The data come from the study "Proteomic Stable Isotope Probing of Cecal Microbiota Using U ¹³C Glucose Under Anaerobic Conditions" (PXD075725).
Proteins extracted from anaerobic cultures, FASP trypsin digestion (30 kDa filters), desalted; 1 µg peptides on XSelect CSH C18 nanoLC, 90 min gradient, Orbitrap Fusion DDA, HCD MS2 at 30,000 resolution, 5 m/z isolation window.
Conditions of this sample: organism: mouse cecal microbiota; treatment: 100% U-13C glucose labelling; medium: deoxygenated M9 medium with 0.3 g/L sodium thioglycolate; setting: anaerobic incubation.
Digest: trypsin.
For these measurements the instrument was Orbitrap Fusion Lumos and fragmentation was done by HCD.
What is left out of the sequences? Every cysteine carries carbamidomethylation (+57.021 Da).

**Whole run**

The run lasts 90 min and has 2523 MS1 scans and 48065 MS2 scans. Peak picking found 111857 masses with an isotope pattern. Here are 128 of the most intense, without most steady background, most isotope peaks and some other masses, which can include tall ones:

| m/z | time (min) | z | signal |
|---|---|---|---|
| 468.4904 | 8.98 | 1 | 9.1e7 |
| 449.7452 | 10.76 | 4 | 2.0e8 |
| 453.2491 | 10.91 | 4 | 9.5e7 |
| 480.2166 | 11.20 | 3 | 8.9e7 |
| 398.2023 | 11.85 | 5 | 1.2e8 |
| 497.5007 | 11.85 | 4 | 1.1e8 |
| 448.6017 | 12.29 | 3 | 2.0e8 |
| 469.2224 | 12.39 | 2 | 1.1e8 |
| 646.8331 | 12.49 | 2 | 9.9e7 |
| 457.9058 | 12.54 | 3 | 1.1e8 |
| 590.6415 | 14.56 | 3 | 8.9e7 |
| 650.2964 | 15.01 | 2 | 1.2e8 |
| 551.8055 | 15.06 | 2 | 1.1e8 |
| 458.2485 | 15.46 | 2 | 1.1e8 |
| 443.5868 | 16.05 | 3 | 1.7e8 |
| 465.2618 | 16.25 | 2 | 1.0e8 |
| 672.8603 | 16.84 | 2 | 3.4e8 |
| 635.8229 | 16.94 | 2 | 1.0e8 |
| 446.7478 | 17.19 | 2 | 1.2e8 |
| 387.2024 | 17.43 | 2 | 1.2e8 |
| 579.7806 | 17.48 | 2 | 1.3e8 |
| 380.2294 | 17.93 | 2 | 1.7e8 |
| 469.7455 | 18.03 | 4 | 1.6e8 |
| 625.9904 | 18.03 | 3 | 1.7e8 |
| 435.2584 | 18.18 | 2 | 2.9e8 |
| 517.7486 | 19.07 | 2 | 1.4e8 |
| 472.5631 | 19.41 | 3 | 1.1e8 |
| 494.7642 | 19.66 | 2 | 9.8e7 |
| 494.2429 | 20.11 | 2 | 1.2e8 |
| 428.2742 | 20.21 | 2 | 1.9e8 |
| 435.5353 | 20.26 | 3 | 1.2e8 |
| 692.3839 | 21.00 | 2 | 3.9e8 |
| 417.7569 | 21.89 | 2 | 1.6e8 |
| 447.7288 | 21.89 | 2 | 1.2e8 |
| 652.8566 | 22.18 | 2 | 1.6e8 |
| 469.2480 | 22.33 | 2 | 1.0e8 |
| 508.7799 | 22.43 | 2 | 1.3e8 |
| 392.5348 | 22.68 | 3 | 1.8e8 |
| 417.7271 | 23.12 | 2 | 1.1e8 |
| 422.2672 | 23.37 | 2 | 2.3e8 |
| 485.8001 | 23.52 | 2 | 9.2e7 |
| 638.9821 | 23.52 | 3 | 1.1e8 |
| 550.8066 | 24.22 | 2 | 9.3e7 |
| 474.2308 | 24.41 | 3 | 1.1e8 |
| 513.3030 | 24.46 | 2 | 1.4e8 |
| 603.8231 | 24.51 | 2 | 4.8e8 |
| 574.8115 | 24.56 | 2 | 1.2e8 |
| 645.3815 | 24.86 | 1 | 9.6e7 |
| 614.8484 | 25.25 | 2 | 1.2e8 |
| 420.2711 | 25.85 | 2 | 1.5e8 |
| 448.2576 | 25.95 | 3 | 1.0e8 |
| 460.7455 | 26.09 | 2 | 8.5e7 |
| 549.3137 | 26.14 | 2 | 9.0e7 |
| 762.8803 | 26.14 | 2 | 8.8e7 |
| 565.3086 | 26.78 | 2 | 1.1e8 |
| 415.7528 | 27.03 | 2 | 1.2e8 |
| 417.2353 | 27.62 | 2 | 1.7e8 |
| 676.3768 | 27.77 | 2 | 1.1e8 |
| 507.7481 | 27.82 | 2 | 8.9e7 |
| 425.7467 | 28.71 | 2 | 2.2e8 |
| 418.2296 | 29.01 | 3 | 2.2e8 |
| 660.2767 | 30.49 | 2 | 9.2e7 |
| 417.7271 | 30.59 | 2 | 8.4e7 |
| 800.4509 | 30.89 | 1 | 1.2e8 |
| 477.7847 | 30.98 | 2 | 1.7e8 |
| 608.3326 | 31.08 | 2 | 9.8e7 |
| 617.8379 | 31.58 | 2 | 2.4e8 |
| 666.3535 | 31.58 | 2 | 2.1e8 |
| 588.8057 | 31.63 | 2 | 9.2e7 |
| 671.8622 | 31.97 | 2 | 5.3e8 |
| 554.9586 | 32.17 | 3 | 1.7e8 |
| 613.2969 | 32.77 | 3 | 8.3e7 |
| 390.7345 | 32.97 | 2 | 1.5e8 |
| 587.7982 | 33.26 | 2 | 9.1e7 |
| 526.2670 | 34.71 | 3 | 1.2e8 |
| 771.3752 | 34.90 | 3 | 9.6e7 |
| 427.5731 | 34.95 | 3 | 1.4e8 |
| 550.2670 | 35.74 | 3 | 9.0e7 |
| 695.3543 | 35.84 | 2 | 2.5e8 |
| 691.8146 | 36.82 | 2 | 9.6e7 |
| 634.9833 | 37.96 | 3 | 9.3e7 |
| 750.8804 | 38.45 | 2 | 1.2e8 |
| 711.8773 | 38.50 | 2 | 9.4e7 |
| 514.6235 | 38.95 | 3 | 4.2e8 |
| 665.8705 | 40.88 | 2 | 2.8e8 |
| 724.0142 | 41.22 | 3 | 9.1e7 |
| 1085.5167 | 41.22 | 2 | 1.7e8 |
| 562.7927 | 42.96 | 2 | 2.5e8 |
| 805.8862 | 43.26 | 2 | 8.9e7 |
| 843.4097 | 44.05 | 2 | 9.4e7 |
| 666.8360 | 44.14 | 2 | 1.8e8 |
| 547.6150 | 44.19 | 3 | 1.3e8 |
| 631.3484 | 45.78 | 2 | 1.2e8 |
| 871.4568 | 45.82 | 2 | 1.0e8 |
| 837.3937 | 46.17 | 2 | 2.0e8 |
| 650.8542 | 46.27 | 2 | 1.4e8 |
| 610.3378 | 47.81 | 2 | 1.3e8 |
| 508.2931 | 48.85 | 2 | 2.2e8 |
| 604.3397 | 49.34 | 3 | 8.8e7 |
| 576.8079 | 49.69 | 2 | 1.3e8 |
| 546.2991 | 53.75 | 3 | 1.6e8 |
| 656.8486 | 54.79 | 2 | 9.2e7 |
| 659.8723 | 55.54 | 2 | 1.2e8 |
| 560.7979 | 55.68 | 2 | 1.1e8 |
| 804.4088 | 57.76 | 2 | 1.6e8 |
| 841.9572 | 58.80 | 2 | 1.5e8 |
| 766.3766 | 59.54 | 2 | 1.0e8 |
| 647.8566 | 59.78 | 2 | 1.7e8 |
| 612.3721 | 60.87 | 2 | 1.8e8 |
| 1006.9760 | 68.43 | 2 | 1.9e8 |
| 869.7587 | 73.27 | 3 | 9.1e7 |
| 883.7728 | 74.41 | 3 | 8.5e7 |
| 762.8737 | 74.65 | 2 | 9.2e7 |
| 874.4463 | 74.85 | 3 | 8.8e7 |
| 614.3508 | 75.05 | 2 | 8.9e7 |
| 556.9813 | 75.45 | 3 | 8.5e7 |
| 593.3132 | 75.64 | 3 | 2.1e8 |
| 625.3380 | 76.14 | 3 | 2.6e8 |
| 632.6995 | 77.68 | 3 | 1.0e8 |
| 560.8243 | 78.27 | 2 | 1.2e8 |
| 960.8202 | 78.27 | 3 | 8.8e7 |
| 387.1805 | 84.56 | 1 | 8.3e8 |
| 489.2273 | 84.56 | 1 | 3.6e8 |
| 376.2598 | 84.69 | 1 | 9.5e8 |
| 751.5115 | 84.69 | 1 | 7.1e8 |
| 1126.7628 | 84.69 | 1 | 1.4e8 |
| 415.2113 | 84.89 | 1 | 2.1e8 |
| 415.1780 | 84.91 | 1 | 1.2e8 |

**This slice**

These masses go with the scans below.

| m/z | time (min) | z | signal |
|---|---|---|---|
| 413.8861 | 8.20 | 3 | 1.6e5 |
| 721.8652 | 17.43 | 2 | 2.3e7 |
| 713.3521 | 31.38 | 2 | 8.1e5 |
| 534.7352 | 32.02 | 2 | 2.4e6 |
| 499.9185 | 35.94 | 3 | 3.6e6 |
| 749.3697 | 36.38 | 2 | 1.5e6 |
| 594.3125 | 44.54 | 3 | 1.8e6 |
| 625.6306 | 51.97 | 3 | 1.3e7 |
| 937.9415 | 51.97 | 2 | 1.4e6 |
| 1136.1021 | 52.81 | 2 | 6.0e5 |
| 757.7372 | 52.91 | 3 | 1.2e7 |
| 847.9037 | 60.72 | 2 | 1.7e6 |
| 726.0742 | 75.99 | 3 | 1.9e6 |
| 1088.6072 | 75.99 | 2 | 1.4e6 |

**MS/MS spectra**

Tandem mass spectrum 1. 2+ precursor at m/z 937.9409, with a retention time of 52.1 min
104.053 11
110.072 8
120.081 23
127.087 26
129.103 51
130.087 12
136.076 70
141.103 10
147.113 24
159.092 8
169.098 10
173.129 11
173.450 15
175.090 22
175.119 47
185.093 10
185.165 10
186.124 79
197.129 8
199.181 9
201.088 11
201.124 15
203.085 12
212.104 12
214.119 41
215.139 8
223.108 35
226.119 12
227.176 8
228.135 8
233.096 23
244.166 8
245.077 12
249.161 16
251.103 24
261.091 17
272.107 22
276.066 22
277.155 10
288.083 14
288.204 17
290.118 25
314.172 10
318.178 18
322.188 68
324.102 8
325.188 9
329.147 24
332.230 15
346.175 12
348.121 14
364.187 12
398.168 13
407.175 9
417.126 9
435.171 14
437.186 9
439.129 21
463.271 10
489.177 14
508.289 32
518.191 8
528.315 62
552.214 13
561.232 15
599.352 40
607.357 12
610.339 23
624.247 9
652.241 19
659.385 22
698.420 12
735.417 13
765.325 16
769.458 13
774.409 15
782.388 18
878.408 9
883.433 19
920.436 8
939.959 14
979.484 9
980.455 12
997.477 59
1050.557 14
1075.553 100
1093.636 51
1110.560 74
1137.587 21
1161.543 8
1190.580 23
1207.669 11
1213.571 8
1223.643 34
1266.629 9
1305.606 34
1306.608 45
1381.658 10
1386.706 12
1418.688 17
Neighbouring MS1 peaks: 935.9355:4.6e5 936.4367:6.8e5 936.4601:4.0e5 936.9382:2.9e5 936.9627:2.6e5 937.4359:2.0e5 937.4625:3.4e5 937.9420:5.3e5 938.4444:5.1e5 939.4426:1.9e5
What it could be: {"NVDCYIINTGDFMGKK": "99%"}
Peaks accounted for:
147.113: y1
332.230: y3
463.271: y4
610.339: y5
782.388: y7
883.433: y8
997.477: y9
1110.560: y10
1223.643: y11
1386.706: y12
214.119: b2
329.147: b3
489.177: b4
652.241: b5
765.325: b6
878.408: b7
129.103: y1-H2O
130.087: y1-NH3
980.455: y9-NH3
186.124: a2
624.247: a5
437.186: int(CYI)
439.129: int(DCY)
552.214: int(DCYI)
104.053: Imm-M
120.081: Imm-F
136.076: Imm-Y

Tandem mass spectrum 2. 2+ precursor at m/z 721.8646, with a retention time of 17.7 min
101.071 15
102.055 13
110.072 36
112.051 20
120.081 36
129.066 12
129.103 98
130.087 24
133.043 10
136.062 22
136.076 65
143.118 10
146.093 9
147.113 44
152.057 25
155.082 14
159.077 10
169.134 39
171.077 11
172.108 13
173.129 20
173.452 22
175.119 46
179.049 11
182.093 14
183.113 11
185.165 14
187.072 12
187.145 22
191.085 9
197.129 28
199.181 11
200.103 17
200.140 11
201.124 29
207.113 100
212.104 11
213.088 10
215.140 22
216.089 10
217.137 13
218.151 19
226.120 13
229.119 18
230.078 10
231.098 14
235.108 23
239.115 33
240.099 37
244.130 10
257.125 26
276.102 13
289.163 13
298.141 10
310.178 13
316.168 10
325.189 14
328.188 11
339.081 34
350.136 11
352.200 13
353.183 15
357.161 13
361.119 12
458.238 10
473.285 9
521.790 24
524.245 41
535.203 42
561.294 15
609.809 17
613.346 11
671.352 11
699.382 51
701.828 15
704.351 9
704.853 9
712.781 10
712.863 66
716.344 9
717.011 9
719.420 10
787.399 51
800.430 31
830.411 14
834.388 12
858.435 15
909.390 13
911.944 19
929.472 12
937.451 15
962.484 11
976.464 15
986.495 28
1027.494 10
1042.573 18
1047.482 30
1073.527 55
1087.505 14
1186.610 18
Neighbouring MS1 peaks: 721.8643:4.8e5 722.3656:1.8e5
What it could be: {"QQISGETPEAINR": "99%"}
Peaks accounted for:
175.119: y1
289.163: y2
473.285: y4
699.382: y6
800.430: y7
929.472: y8
986.495: y9
1073.527: y10
1186.610: y11
257.125: b2
239.115: b2-H2O
240.099: b2-NH3
352.200: b3-H2O
353.183: b3-NH3
101.071: a1
712.863: precursor-H2O²⁺
298.141: int(PEA)
102.055: Imm-E

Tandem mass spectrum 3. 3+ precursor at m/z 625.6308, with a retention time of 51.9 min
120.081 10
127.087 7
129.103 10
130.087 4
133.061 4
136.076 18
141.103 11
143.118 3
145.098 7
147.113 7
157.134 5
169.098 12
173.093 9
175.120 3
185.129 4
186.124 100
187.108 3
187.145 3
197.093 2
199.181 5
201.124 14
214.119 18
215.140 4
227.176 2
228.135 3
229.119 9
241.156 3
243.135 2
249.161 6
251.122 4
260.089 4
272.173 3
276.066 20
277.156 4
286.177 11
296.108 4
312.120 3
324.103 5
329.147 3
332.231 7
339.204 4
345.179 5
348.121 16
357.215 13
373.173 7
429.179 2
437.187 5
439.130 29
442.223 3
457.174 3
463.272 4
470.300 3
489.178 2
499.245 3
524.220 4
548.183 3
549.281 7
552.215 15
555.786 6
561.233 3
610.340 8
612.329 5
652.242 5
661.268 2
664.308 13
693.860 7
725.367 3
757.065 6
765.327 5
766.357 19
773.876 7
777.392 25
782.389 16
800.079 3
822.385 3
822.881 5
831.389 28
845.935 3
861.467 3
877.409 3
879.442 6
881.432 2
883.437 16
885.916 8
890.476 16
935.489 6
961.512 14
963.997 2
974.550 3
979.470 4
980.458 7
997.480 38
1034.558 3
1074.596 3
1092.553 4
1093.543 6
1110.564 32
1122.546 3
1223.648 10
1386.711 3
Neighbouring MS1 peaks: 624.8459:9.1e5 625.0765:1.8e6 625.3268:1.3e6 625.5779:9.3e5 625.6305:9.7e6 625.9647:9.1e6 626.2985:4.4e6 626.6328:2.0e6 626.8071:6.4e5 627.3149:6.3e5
The same neutral mass as scan 1, at another charge and at about the same time. Shared peaks include that scan's y4, y5, y7, y8, y9, y10, y11 and y12.
What it could be: {"NVDCYIINTGDFMGKK": "99%"}
Peaks accounted for:
147.113: y1
332.231: y3
463.272: y4
610.340: y5
725.367: y6
782.389: y7
883.437: y8
442.223: y8²⁺
997.480: y9
499.245: y9²⁺
1110.564: y10
555.786: y10²⁺
1223.648: y11
612.329: y11²⁺
1386.711: y12
693.860: y12²⁺
773.876: y13²⁺
831.389: y14²⁺
214.119: b2
329.147: b3
489.178: b4
652.242: b5
765.327: b6
129.103: y1-H2O
130.087: y1-NH3
979.470: y9-H2O
980.458: y9-NH3
1092.553: y10-H2O
1093.543: y10-NH3
822.385: y14-H2O²⁺
822.881: y14-NH3²⁺
197.093: b2-NH3
312.120: b3-NH3
186.124: a2
199.181: int(II-CO)
227.176: int(II)
228.135: int(IN)
249.161: int(YI-CO)
276.066: int(DC)
277.156: int(YI)
296.108: int(CY-CO)
324.103: int(CY)
437.187: int(CYI)
439.130: int(DCY)
552.215: int(DCYI)
120.081: Imm-F
136.076: Imm-Y
Likely also present: SDGIIPMSEFR, charge 2, m/z 626.31; its peaks: y1 175.120, b3 260.089, b4 373.173, y6 766.357, y7 879.442

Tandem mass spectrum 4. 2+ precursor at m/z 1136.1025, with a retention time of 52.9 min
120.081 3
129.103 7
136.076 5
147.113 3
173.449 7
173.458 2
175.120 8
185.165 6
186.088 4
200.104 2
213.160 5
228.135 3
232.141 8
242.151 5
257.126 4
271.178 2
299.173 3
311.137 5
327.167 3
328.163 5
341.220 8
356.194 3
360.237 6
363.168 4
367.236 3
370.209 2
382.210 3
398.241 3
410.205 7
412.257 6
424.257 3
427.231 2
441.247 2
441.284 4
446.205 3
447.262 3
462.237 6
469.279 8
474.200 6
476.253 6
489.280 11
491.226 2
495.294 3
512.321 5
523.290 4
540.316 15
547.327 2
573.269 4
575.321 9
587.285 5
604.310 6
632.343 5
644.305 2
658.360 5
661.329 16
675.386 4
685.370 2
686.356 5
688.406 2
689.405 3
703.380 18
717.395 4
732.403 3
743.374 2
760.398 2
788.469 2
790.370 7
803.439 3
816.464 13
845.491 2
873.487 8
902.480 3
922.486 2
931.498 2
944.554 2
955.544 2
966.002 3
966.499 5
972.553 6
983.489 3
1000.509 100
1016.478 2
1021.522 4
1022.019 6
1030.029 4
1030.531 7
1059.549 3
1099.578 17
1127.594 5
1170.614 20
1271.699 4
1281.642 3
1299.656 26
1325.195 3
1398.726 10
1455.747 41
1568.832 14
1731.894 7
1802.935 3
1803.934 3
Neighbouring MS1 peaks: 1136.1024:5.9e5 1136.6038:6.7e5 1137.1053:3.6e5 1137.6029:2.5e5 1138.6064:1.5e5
What it could be: {"VLQGAAYLGVEAVPIEGDEKGR": "99%"}
Peaks accounted for:
175.120: y1
232.141: y2
360.237: y3
489.280: y4
604.310: y5
661.329: y6
790.370: y7
1000.509: y9
1099.578: y10
1170.614: y11
1299.656: y12
1398.726: y13
1455.747: y14
1568.832: y15
1731.894: y16
1802.935: y17
966.002: y19²⁺
1030.029: y20²⁺
213.160: b2
341.220: b3
398.241: b4
469.279: b5
540.316: b6
703.380: b7
816.464: b8
873.487: b9
972.553: b10
1271.699: b13
587.285: y5-NH3
644.305: y6-NH3
983.489: y9-NH3
1281.642: y12-H2O
1021.522: y20-NH3²⁺
523.290: b6-NH3
685.370: b7-H2O
686.356: b7-NH3
185.165: a2
441.284: a5
512.321: a6
675.386: a7
788.469: a8
845.491: a9
944.554: a10
1127.594: precursor-NH3²⁺
186.088: int(QG)
200.104: int(GAA)
242.151: int(LQ)
257.126: int(QGA)
299.173: int(LQG)
328.163: int(QGAA)
363.168: int(GAAY)
370.209: int(LQGA)
136.076: Imm-Y
966.499: y19²⁺ 13C
1022.019: y20-NH3²⁺ 13C
1030.531: y20²⁺ 13C
1803.934: y17 13C

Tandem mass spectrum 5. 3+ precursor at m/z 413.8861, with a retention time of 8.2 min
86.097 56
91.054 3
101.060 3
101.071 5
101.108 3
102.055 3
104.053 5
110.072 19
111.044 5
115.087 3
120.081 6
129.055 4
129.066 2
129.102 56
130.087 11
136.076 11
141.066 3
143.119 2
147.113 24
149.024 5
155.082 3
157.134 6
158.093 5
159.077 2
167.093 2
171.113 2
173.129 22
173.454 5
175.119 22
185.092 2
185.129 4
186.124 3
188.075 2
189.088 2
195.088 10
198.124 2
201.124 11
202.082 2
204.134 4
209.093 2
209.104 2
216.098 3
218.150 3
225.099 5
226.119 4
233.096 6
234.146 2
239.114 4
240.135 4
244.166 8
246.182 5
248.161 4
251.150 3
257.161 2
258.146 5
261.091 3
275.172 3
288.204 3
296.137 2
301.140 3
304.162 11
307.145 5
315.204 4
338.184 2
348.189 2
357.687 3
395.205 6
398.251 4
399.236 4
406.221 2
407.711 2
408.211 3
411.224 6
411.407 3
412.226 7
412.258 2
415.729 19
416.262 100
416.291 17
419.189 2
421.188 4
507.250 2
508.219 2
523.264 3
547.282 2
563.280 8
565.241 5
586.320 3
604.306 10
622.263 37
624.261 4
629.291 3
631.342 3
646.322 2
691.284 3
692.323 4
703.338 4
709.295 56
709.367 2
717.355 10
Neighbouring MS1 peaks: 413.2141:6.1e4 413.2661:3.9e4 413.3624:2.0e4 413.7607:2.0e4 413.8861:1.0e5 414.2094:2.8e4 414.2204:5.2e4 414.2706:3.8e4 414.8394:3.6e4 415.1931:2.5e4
What it could be: {"KQEHIGKDER": "99%"}
Peaks accounted for:
175.119: y1
304.162: y2
419.189: y3
547.282: y4
604.306: y5
257.161: b2
523.264: b4
158.093: y1-NH3
240.135: b2-NH3
120.081: b2-H2O²⁺
185.092: b3-NH3²⁺
338.184: b6-H2O²⁺
101.108: a1
408.211: precursor-NH3³⁺
86.097: Imm-L/I
101.071: Imm-Q
102.055: Imm-E
110.072: Imm-H

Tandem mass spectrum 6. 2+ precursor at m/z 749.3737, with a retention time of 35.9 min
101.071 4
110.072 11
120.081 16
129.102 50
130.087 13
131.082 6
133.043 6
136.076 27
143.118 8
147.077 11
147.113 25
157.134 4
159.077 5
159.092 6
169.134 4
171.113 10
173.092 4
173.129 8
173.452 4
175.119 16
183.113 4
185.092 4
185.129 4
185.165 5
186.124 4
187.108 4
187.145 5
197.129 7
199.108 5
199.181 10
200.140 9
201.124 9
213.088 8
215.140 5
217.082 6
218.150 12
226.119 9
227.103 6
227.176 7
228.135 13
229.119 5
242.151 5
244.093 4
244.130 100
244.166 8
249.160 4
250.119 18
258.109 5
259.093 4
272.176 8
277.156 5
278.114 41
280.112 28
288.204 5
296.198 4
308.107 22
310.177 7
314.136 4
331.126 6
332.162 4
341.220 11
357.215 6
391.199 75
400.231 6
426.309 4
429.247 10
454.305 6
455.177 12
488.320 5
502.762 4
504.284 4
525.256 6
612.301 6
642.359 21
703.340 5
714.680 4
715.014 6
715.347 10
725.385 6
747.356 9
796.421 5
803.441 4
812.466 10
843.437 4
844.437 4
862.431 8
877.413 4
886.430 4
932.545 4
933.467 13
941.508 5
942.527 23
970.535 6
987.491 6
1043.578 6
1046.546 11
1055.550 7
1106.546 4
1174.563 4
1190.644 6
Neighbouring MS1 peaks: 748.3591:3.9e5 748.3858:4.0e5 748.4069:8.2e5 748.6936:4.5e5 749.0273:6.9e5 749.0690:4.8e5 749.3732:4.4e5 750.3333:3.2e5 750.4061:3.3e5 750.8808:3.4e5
What it could be: {"CFFTPDKAAEIAK": "90%"}
Peaks accounted for:
147.113: y1
218.150: y2
942.527: y9
1043.578: y10
1190.644: y11
308.107: b2
455.177: b3
129.102: y1-H2O
130.087: y1-NH3
200.140: y2-H2O
201.124: y2-NH3
357.215: y7-NH3²⁺
133.043: a1
280.112: a2
120.081: Imm-F

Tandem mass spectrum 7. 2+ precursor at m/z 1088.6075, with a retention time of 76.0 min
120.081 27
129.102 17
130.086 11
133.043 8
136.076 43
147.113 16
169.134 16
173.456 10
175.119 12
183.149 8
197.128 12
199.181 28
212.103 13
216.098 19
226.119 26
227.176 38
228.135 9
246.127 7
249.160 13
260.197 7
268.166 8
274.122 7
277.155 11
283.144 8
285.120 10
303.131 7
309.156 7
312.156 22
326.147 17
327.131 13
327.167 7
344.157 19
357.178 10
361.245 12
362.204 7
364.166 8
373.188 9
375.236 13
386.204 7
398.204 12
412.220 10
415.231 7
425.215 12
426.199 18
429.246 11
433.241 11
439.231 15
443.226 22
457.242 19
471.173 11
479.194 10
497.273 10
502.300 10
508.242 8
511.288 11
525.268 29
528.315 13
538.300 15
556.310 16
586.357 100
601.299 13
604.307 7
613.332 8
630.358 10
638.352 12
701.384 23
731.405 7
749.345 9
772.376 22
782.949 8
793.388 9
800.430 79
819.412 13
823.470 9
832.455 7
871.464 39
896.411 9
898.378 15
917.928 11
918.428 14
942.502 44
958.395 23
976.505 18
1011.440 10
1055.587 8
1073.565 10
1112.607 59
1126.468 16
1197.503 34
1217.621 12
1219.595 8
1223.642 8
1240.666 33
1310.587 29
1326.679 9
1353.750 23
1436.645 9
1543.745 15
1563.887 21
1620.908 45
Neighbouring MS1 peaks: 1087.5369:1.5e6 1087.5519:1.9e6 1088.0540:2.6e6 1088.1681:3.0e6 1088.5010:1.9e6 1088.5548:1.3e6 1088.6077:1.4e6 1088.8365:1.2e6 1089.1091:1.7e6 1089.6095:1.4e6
What it could be: {"LSGAGAVGPILQGLAAPVNDLSR": "99%"}
Peaks accounted for:
175.119: y1
375.236: y3
604.307: y5
800.430: y7
871.464: y8
942.502: y9
1055.587: y10
1112.607: y11
1240.666: y12
1353.750: y13
1563.887: y15
1620.908: y16
386.204: b5
457.242: b6
556.310: b7
613.332: b8
823.470: b10
1223.642: y12-NH3
439.231: b6-H2O
538.300: b7-H2O
429.246: a6
528.315: a7
216.098: int(SGA)
228.135: int(GAV)
268.166: int(GPI)
426.199: int(PVND)

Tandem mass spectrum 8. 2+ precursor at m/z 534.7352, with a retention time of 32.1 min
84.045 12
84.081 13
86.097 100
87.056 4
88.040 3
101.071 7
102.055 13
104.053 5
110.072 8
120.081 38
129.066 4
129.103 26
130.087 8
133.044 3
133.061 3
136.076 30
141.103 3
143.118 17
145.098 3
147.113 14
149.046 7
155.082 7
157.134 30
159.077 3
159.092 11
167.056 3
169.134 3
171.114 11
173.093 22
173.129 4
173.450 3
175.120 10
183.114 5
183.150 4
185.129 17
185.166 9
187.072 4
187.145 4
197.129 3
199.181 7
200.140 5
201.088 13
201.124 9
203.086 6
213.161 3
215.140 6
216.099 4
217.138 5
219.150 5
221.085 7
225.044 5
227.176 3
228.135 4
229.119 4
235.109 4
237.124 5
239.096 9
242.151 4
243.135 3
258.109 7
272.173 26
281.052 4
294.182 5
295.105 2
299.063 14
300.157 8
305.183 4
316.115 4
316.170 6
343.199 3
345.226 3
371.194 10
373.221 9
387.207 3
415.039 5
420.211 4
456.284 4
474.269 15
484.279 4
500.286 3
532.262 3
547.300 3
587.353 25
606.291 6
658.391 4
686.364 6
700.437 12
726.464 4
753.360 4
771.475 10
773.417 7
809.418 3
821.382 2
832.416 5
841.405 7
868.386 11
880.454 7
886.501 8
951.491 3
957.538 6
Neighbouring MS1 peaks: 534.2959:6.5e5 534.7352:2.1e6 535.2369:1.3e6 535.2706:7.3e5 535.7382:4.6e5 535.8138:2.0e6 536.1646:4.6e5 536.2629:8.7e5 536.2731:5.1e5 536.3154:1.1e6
What it could be: {"AEDFWDASK": "99%"}
Peaks accounted for:
147.113: y1
305.183: y3
420.211: y4
606.291: y5
753.360: y6
868.386: y7
201.088: b2
316.115: b3
129.103: y1-H2O
130.087: y1-NH3
173.093: a2
84.045: Imm-E-H2O
84.081: Imm-K-NH3
88.040: Imm-D
102.055: Imm-E
120.081: Imm-F
159.092: Imm-W

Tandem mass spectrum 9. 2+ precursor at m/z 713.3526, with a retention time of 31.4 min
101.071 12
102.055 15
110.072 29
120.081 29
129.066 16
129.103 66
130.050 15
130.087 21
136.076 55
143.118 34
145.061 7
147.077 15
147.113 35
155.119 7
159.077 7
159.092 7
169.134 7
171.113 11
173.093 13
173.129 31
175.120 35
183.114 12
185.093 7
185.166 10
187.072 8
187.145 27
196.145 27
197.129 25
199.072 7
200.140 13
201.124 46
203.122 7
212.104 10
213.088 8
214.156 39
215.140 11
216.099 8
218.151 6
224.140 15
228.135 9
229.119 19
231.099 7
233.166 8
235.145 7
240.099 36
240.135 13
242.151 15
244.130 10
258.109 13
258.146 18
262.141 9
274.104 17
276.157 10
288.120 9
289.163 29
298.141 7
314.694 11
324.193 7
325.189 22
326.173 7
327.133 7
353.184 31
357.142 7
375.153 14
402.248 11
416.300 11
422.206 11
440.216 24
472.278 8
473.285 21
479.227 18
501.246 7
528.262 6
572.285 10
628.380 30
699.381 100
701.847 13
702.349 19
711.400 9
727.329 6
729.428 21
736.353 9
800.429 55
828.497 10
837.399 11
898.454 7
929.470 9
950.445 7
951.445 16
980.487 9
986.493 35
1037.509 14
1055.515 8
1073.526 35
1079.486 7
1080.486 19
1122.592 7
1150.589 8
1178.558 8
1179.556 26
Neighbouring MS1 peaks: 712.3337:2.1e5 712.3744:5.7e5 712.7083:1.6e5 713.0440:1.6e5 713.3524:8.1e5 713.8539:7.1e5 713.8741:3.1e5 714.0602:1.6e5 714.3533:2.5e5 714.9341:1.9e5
Against scan 2, the neutral mass is about 17.02 Da lighter. The peaks in common include scan 2's y1, y2, y4, y6, y7, y8, y9 and y10. Moved by the same mass: that scan's b2 to 240.099.
What it could be: {"[Gln->pyro-Glu]-QQISGETPEAINR": "99%"}
Peaks accounted for:
175.120: y1
289.163: y2
402.248: y3
473.285: y4
699.381: y6
800.429: y7
929.470: y8
986.493: y9
1073.526: y10
240.099: b2
353.184: b3
440.216: b4
727.329: b7
1055.515: y10-H2O
528.262: y10-H2O²⁺
422.206: b4-H2O
479.227: b5-H2O
212.104: a2
325.189: a3
240.135: int(ISG-H2O)
258.146: int(ISG)
274.104: int(SGE)
288.120: int(GET)
298.141: int(PEA)
375.153: int(SGET)
101.071: Imm-Q
102.055: Imm-E

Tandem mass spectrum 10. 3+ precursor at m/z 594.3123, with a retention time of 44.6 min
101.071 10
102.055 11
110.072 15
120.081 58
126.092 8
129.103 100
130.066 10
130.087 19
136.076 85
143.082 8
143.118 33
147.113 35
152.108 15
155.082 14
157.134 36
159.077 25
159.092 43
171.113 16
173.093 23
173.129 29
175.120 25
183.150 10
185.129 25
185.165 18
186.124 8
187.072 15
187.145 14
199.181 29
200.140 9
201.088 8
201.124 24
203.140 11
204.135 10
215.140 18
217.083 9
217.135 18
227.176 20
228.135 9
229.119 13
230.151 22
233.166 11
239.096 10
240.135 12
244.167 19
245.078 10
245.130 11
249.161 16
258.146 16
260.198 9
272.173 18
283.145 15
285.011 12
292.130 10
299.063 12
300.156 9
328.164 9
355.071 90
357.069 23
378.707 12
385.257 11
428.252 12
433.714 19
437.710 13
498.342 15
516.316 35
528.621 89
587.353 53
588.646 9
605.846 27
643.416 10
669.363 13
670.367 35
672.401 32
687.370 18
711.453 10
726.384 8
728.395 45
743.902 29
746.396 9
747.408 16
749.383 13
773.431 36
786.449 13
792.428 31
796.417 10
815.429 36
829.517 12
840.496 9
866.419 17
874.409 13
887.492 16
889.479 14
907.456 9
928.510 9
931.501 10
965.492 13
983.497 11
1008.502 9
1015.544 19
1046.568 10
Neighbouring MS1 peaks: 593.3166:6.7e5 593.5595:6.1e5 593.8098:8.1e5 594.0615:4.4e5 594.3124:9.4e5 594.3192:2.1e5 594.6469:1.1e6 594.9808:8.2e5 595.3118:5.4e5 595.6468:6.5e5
What it could be: {"SK[Methyl]AGYLDTGTWAANAIK": "65%", "SKAGYLD[Methyl]TGTWAANAIK": "25%"}
The site of the modification is ambiguous.
Fragments explained for the leading candidate:
147.113: y1
260.198: y2
516.316: y5
587.353: y6
773.431: y7
931.501: y9
230.151: b2
749.383: b7
907.456: b9
1008.502: b10
129.103: y1-H2O
130.087: y1-NH3
428.252: y4-NH3
378.707: y7-NH3²⁺
292.130: int(AGY)
328.164: int(AANA)
136.076: Imm-Y
159.092: Imm-W

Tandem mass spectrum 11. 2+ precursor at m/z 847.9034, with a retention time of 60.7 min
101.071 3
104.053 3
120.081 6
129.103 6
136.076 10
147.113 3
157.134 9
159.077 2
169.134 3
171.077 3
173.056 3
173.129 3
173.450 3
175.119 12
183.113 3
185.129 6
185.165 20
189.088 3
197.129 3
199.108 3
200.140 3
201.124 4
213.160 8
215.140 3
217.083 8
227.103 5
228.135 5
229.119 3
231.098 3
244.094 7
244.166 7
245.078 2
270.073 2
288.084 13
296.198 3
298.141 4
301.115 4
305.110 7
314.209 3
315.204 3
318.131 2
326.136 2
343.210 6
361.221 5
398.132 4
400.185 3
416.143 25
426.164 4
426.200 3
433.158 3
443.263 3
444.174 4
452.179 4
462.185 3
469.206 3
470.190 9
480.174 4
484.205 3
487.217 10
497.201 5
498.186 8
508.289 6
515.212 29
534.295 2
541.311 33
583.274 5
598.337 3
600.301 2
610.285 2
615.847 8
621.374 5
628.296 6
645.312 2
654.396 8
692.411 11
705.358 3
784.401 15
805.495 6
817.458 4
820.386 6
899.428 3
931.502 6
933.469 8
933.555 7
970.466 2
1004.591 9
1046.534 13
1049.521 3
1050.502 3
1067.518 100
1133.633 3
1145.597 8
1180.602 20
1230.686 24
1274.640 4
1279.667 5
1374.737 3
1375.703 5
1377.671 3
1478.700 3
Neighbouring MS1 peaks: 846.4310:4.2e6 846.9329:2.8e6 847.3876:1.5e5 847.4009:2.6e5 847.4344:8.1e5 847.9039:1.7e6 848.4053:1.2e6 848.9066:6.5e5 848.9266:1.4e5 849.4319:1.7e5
What it could be: unidentified

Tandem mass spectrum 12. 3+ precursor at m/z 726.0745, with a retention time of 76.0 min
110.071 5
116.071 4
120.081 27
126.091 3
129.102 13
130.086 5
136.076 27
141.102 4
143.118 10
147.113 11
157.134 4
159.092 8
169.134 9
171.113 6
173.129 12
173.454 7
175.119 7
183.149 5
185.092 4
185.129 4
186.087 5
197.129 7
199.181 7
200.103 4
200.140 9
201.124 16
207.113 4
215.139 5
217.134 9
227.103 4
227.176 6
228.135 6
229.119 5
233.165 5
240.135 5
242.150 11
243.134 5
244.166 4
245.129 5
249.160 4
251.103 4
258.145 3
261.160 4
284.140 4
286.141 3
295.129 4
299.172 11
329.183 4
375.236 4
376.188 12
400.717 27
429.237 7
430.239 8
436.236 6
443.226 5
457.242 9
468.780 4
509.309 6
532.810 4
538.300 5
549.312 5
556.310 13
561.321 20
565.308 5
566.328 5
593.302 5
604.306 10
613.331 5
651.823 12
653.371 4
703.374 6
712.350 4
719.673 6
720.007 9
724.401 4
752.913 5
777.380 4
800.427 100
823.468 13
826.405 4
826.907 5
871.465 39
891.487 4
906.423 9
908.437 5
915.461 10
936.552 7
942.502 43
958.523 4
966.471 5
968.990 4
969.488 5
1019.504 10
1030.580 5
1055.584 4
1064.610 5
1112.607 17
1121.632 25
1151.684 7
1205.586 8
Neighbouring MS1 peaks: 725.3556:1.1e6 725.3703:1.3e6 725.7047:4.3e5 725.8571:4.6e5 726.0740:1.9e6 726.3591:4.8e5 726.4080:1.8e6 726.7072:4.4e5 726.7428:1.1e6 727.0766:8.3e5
Same neutral mass as scan 7, at another charge and at about the same time. Shared peaks include that scan's y1, y3, y5, y7, y8, y9, y10 and y11.
What it could be: {"LSGAGAVGPILQGLAAPVNDLSR": "99%"}
Peaks accounted for:
175.119: y1
375.236: y3
604.306: y5
703.374: y6
800.427: y7
400.717: y7²⁺
871.465: y8
436.236: y8²⁺
942.502: y9
1055.584: y10
1112.607: y11
201.124: b2
258.145: b3
329.183: b4
457.242: b6
556.310: b7
613.331: b8
823.468: b10
936.552: b11
1064.610: b12
1121.632: b13
240.135: b3-H2O
538.300: b7-H2O
173.129: a2
143.118: int(AV-CO)
157.134: int(LA-CO)
169.134: int(PV-CO)
171.113: int(AV)
185.129: int(LA)
186.087: int(QG)
197.129: int(PV)
199.181: int(IL-CO)
200.103: int(AGA)
227.176: int(IL)
228.135: int(GAV)
229.119: int(DL)
242.150: int(LQ)
299.172: int(LQG)
509.309: int(PILQG)

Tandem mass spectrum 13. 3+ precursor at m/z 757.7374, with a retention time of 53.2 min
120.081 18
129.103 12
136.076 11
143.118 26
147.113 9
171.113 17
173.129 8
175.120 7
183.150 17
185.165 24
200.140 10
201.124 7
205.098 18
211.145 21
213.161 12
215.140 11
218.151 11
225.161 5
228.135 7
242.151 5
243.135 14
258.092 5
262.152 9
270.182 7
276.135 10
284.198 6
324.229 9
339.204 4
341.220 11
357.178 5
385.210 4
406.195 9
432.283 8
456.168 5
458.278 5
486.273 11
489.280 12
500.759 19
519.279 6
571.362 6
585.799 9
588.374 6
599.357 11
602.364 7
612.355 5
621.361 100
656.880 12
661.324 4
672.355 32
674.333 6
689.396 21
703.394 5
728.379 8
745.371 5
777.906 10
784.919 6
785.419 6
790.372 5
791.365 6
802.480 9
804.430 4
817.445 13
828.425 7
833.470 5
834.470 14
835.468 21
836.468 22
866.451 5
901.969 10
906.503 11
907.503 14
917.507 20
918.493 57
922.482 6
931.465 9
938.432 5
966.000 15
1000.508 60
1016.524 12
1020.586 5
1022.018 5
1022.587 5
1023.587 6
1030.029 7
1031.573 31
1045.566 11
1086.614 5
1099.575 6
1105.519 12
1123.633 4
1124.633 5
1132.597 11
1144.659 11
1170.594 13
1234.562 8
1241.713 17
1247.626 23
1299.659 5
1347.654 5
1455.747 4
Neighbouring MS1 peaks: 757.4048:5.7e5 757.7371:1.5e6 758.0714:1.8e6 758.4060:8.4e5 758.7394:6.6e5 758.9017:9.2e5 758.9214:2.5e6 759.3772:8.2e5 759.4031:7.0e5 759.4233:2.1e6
The same neutral mass as scan 4, in a different charge state and at about the same time. Recurring here: scan 4's y6, y7, y9, y10, y12, y14, y19²⁺ and y20²⁺.
What it could be: {"VLQGAAYLGVEAVPIEGDEKGR": "99%"}
Peaks accounted for:
175.120: y1
489.280: y4
661.324: y6
790.372: y7
1000.508: y9
500.759: y9²⁺
1099.575: y10
1299.659: y12
1455.747: y14
728.379: y14²⁺
784.919: y15²⁺
866.451: y16²⁺
901.969: y17²⁺
966.000: y19²⁺
1030.029: y20²⁺
213.161: b2
341.220: b3
185.165: a2
270.182: int(LGV)
357.178: int(GVEA)
136.076: Imm-Y
785.419: y15²⁺ 13C

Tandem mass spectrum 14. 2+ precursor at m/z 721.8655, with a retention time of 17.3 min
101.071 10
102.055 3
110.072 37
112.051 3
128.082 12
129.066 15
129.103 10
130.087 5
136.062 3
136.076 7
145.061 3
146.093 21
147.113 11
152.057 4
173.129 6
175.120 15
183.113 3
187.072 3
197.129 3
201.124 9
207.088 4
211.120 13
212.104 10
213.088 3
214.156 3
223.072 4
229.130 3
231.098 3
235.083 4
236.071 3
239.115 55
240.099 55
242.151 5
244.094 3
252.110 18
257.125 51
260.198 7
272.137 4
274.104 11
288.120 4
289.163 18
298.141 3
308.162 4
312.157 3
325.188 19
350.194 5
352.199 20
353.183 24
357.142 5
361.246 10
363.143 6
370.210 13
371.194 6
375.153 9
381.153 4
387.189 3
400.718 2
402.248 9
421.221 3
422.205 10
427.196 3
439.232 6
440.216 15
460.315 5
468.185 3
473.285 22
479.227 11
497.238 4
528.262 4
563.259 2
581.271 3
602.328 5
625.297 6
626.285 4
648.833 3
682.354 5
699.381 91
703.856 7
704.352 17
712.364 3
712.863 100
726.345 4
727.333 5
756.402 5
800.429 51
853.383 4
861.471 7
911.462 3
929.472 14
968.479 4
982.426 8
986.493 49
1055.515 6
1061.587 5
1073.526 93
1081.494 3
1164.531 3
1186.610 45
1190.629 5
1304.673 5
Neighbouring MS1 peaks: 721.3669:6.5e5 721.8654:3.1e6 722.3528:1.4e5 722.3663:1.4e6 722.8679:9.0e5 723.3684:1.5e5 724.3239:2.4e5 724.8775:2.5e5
Same precursor as scan 2 and at about the same time. The peaks in common include scan 2's y2, y4, y6, y7, y8, y9, y10 and y11.
What it could be: {"QQISGETPEAINR": "99%"}
Peaks accounted for:
175.120: y1
289.163: y2
402.248: y3
473.285: y4
602.328: y5
699.381: y6
350.194: y6²⁺
800.429: y7
400.718: y7²⁺
929.472: y8
986.493: y9
1073.526: y10
1186.610: y11
257.125: b2
370.210: b3
272.137: y2-NH3
682.354: y6-NH3
911.462: y8-H2O
968.479: y9-H2O
1055.515: y10-H2O
528.262: y10-H2O²⁺
648.833: y12-H2O²⁺
239.115: b2-H2O
240.099: b2-NH3
352.199: b3-H2O
353.183: b3-NH3
439.232: b4-H2O
440.216: b4-NH3
497.238: b5-NH3
625.297: b6-H2O
626.285: b6-NH3
726.345: b7-H2O
727.333: b7-NH3
101.071: a1
229.130: a2
712.863: precursor-H2O²⁺
145.061: int(SG)
173.129: int(IS-CO)
183.113: int(IS-H2O)
187.072: int(GE)
201.124: int(IS)
213.088: int(ET-H2O)
214.156: int(QI-CO)
231.098: int(ET)
242.151: int(QI)
274.104: int(SGE)
288.120: int(GET)
298.141: int(PEA)
375.153: int(SGET)
387.189: int(ISGE)
102.055: Imm-E
Likely also present: HNESISNAEVTLK, charge 2, m/z 721.37; its peaks: y1 147.113, b2 252.110, y2 260.198, y3 361.246, b3 381.153, y4 460.315, b4 468.185, b5 581.271, b8 853.383, y8 861.471, b9 982.426, y10 1061.587, b10 1081.494, y11 1190.629, y12 1304.673

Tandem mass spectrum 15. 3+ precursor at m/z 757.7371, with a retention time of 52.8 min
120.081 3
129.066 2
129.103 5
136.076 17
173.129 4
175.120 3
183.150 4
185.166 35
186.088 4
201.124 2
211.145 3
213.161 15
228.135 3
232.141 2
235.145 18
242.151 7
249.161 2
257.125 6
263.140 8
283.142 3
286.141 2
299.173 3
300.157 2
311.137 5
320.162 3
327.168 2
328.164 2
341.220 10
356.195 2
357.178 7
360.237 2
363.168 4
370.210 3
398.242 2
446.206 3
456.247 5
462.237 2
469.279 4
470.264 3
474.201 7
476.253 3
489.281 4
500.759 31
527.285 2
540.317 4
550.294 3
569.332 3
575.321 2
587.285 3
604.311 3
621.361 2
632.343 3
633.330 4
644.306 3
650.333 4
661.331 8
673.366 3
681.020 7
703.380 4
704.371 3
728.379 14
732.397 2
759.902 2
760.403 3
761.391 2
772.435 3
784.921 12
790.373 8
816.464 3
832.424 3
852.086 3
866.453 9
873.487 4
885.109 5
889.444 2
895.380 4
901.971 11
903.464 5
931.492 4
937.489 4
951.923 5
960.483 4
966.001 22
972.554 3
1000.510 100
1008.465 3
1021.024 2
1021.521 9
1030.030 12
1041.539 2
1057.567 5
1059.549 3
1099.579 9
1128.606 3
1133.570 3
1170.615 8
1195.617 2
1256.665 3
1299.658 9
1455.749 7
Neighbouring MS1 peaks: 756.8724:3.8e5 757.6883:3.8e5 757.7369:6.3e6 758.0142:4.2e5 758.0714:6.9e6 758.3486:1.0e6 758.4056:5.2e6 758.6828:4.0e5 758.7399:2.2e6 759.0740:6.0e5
Same precursor as scan 13 and at about the same time. The peaks in common include scan 13's y12, y14, y14²⁺, y15²⁺, y16²⁺, y17²⁺, y19²⁺ and y20²⁺.
What it could be: {"VLQGAAYLGVEAVPIEGDEKGR": "99%"}
Peaks accounted for:
175.120: y1
232.141: y2
360.237: y3
489.281: y4
604.311: y5
661.331: y6
790.373: y7
903.464: y8
1000.510: y9
500.759: y9²⁺
1099.579: y10
550.294: y10²⁺
1170.615: y11
1299.658: y12
650.333: y12²⁺
1455.749: y14
728.379: y14²⁺
784.921: y15²⁺
866.453: y16²⁺
901.971: y17²⁺
937.489: y18²⁺
966.001: y19²⁺
1030.030: y20²⁺
213.161: b2
341.220: b3
398.242: b4
469.279: b5
540.317: b6
703.380: b7
816.464: b8
873.487: b9
972.554: b10
587.285: y5-NH3
644.306: y6-NH3
1021.024: y20-H2O²⁺
1021.521: y20-NH3²⁺
185.166: a2
129.066: int(GA)
183.150: int(PI-CO)
186.088: int(QG)
211.145: int(PI)
242.151: int(LQ)
257.125: int(QGA)
286.141: int(GVE)
299.173: int(LQG)
300.157: int(VEA)
328.164: int(QGAA)
357.178: int(GVEA)
363.168: int(GAAY)
370.210: int(LQGA)
136.076: Imm-Y

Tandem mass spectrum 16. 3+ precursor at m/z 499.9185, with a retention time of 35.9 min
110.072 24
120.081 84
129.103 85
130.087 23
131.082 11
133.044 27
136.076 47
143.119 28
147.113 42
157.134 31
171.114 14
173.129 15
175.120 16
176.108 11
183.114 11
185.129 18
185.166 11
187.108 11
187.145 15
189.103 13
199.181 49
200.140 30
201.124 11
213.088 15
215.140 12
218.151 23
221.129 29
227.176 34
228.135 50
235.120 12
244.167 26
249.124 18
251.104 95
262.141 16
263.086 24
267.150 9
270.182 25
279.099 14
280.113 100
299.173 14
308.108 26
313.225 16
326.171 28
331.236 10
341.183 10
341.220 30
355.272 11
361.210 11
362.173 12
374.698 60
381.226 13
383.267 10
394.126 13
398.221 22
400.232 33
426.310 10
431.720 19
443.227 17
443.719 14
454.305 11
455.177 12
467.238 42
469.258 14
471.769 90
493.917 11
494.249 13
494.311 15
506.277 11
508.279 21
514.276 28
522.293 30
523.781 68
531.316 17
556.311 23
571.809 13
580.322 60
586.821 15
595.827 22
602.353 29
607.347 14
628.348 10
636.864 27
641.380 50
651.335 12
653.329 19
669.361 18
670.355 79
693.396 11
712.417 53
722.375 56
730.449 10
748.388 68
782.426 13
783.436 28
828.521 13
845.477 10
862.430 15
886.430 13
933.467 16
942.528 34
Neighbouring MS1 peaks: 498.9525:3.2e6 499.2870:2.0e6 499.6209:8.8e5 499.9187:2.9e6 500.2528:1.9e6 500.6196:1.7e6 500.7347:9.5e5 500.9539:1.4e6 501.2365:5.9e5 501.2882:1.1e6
Same neutral mass as scan 6, at another charge and at about the same time. Shared peaks include scan 6's b2, b3, y1, y2 and y9.
What it could be: {"CFFTPDKAAEIAK": "99%"}
Peaks accounted for:
147.113: y1
218.151: y2
331.236: y3
531.316: y5
602.353: y6
730.449: y7
845.477: y8
942.528: y9
471.769: y9²⁺
522.293: y10²⁺
595.827: y11²⁺
669.361: y12²⁺
308.108: b2
455.177: b3
129.103: y1-H2O
130.087: y1-NH3
200.140: y2-H2O
201.124: y2-NH3
313.225: y3-H2O
586.821: y11-H2O²⁺
133.044: a1
280.113: a2
493.917: precursor-H2O³⁺
494.249: precursor-NH3³⁺
341.183: int(PDK)
120.081: Imm-F
Likely also present: GGILLLANPHNPAGR, charge 3, m/z 500.62; its peaks: y1 175.120, b3 228.135, b4 341.220, y4 400.232, b5 454.305, y5 514.276, y6 651.335, y7 748.388, y8 862.430, y9 933.467

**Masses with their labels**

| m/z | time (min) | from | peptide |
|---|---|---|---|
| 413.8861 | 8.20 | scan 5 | KQEHIGKDER |
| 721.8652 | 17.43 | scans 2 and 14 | QQISGETPEAINR |
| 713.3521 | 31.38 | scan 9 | [Gln->pyro-Glu]-QQISGETPEAINR |
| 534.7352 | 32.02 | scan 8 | AEDFWDASK |
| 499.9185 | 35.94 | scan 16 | CFFTPDKAAEIAK |
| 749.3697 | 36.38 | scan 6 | CFFTPDKAAEIAK |
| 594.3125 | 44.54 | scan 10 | SK[Methyl]AGYLDTGTWAANAIK (site uncertain) |
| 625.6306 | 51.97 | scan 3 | NVDCYIINTGDFMGKK |
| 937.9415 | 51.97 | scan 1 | NVDCYIINTGDFMGKK |
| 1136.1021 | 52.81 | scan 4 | VLQGAAYLGVEAVPIEGDEKGR |
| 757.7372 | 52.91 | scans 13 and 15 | VLQGAAYLGVEAVPIEGDEKGR |
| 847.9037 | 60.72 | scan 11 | unassigned |
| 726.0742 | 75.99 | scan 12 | LSGAGAVGPILQGLAAPVNDLSR |
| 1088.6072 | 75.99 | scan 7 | LSGAGAVGPILQGLAAPVNDLSR |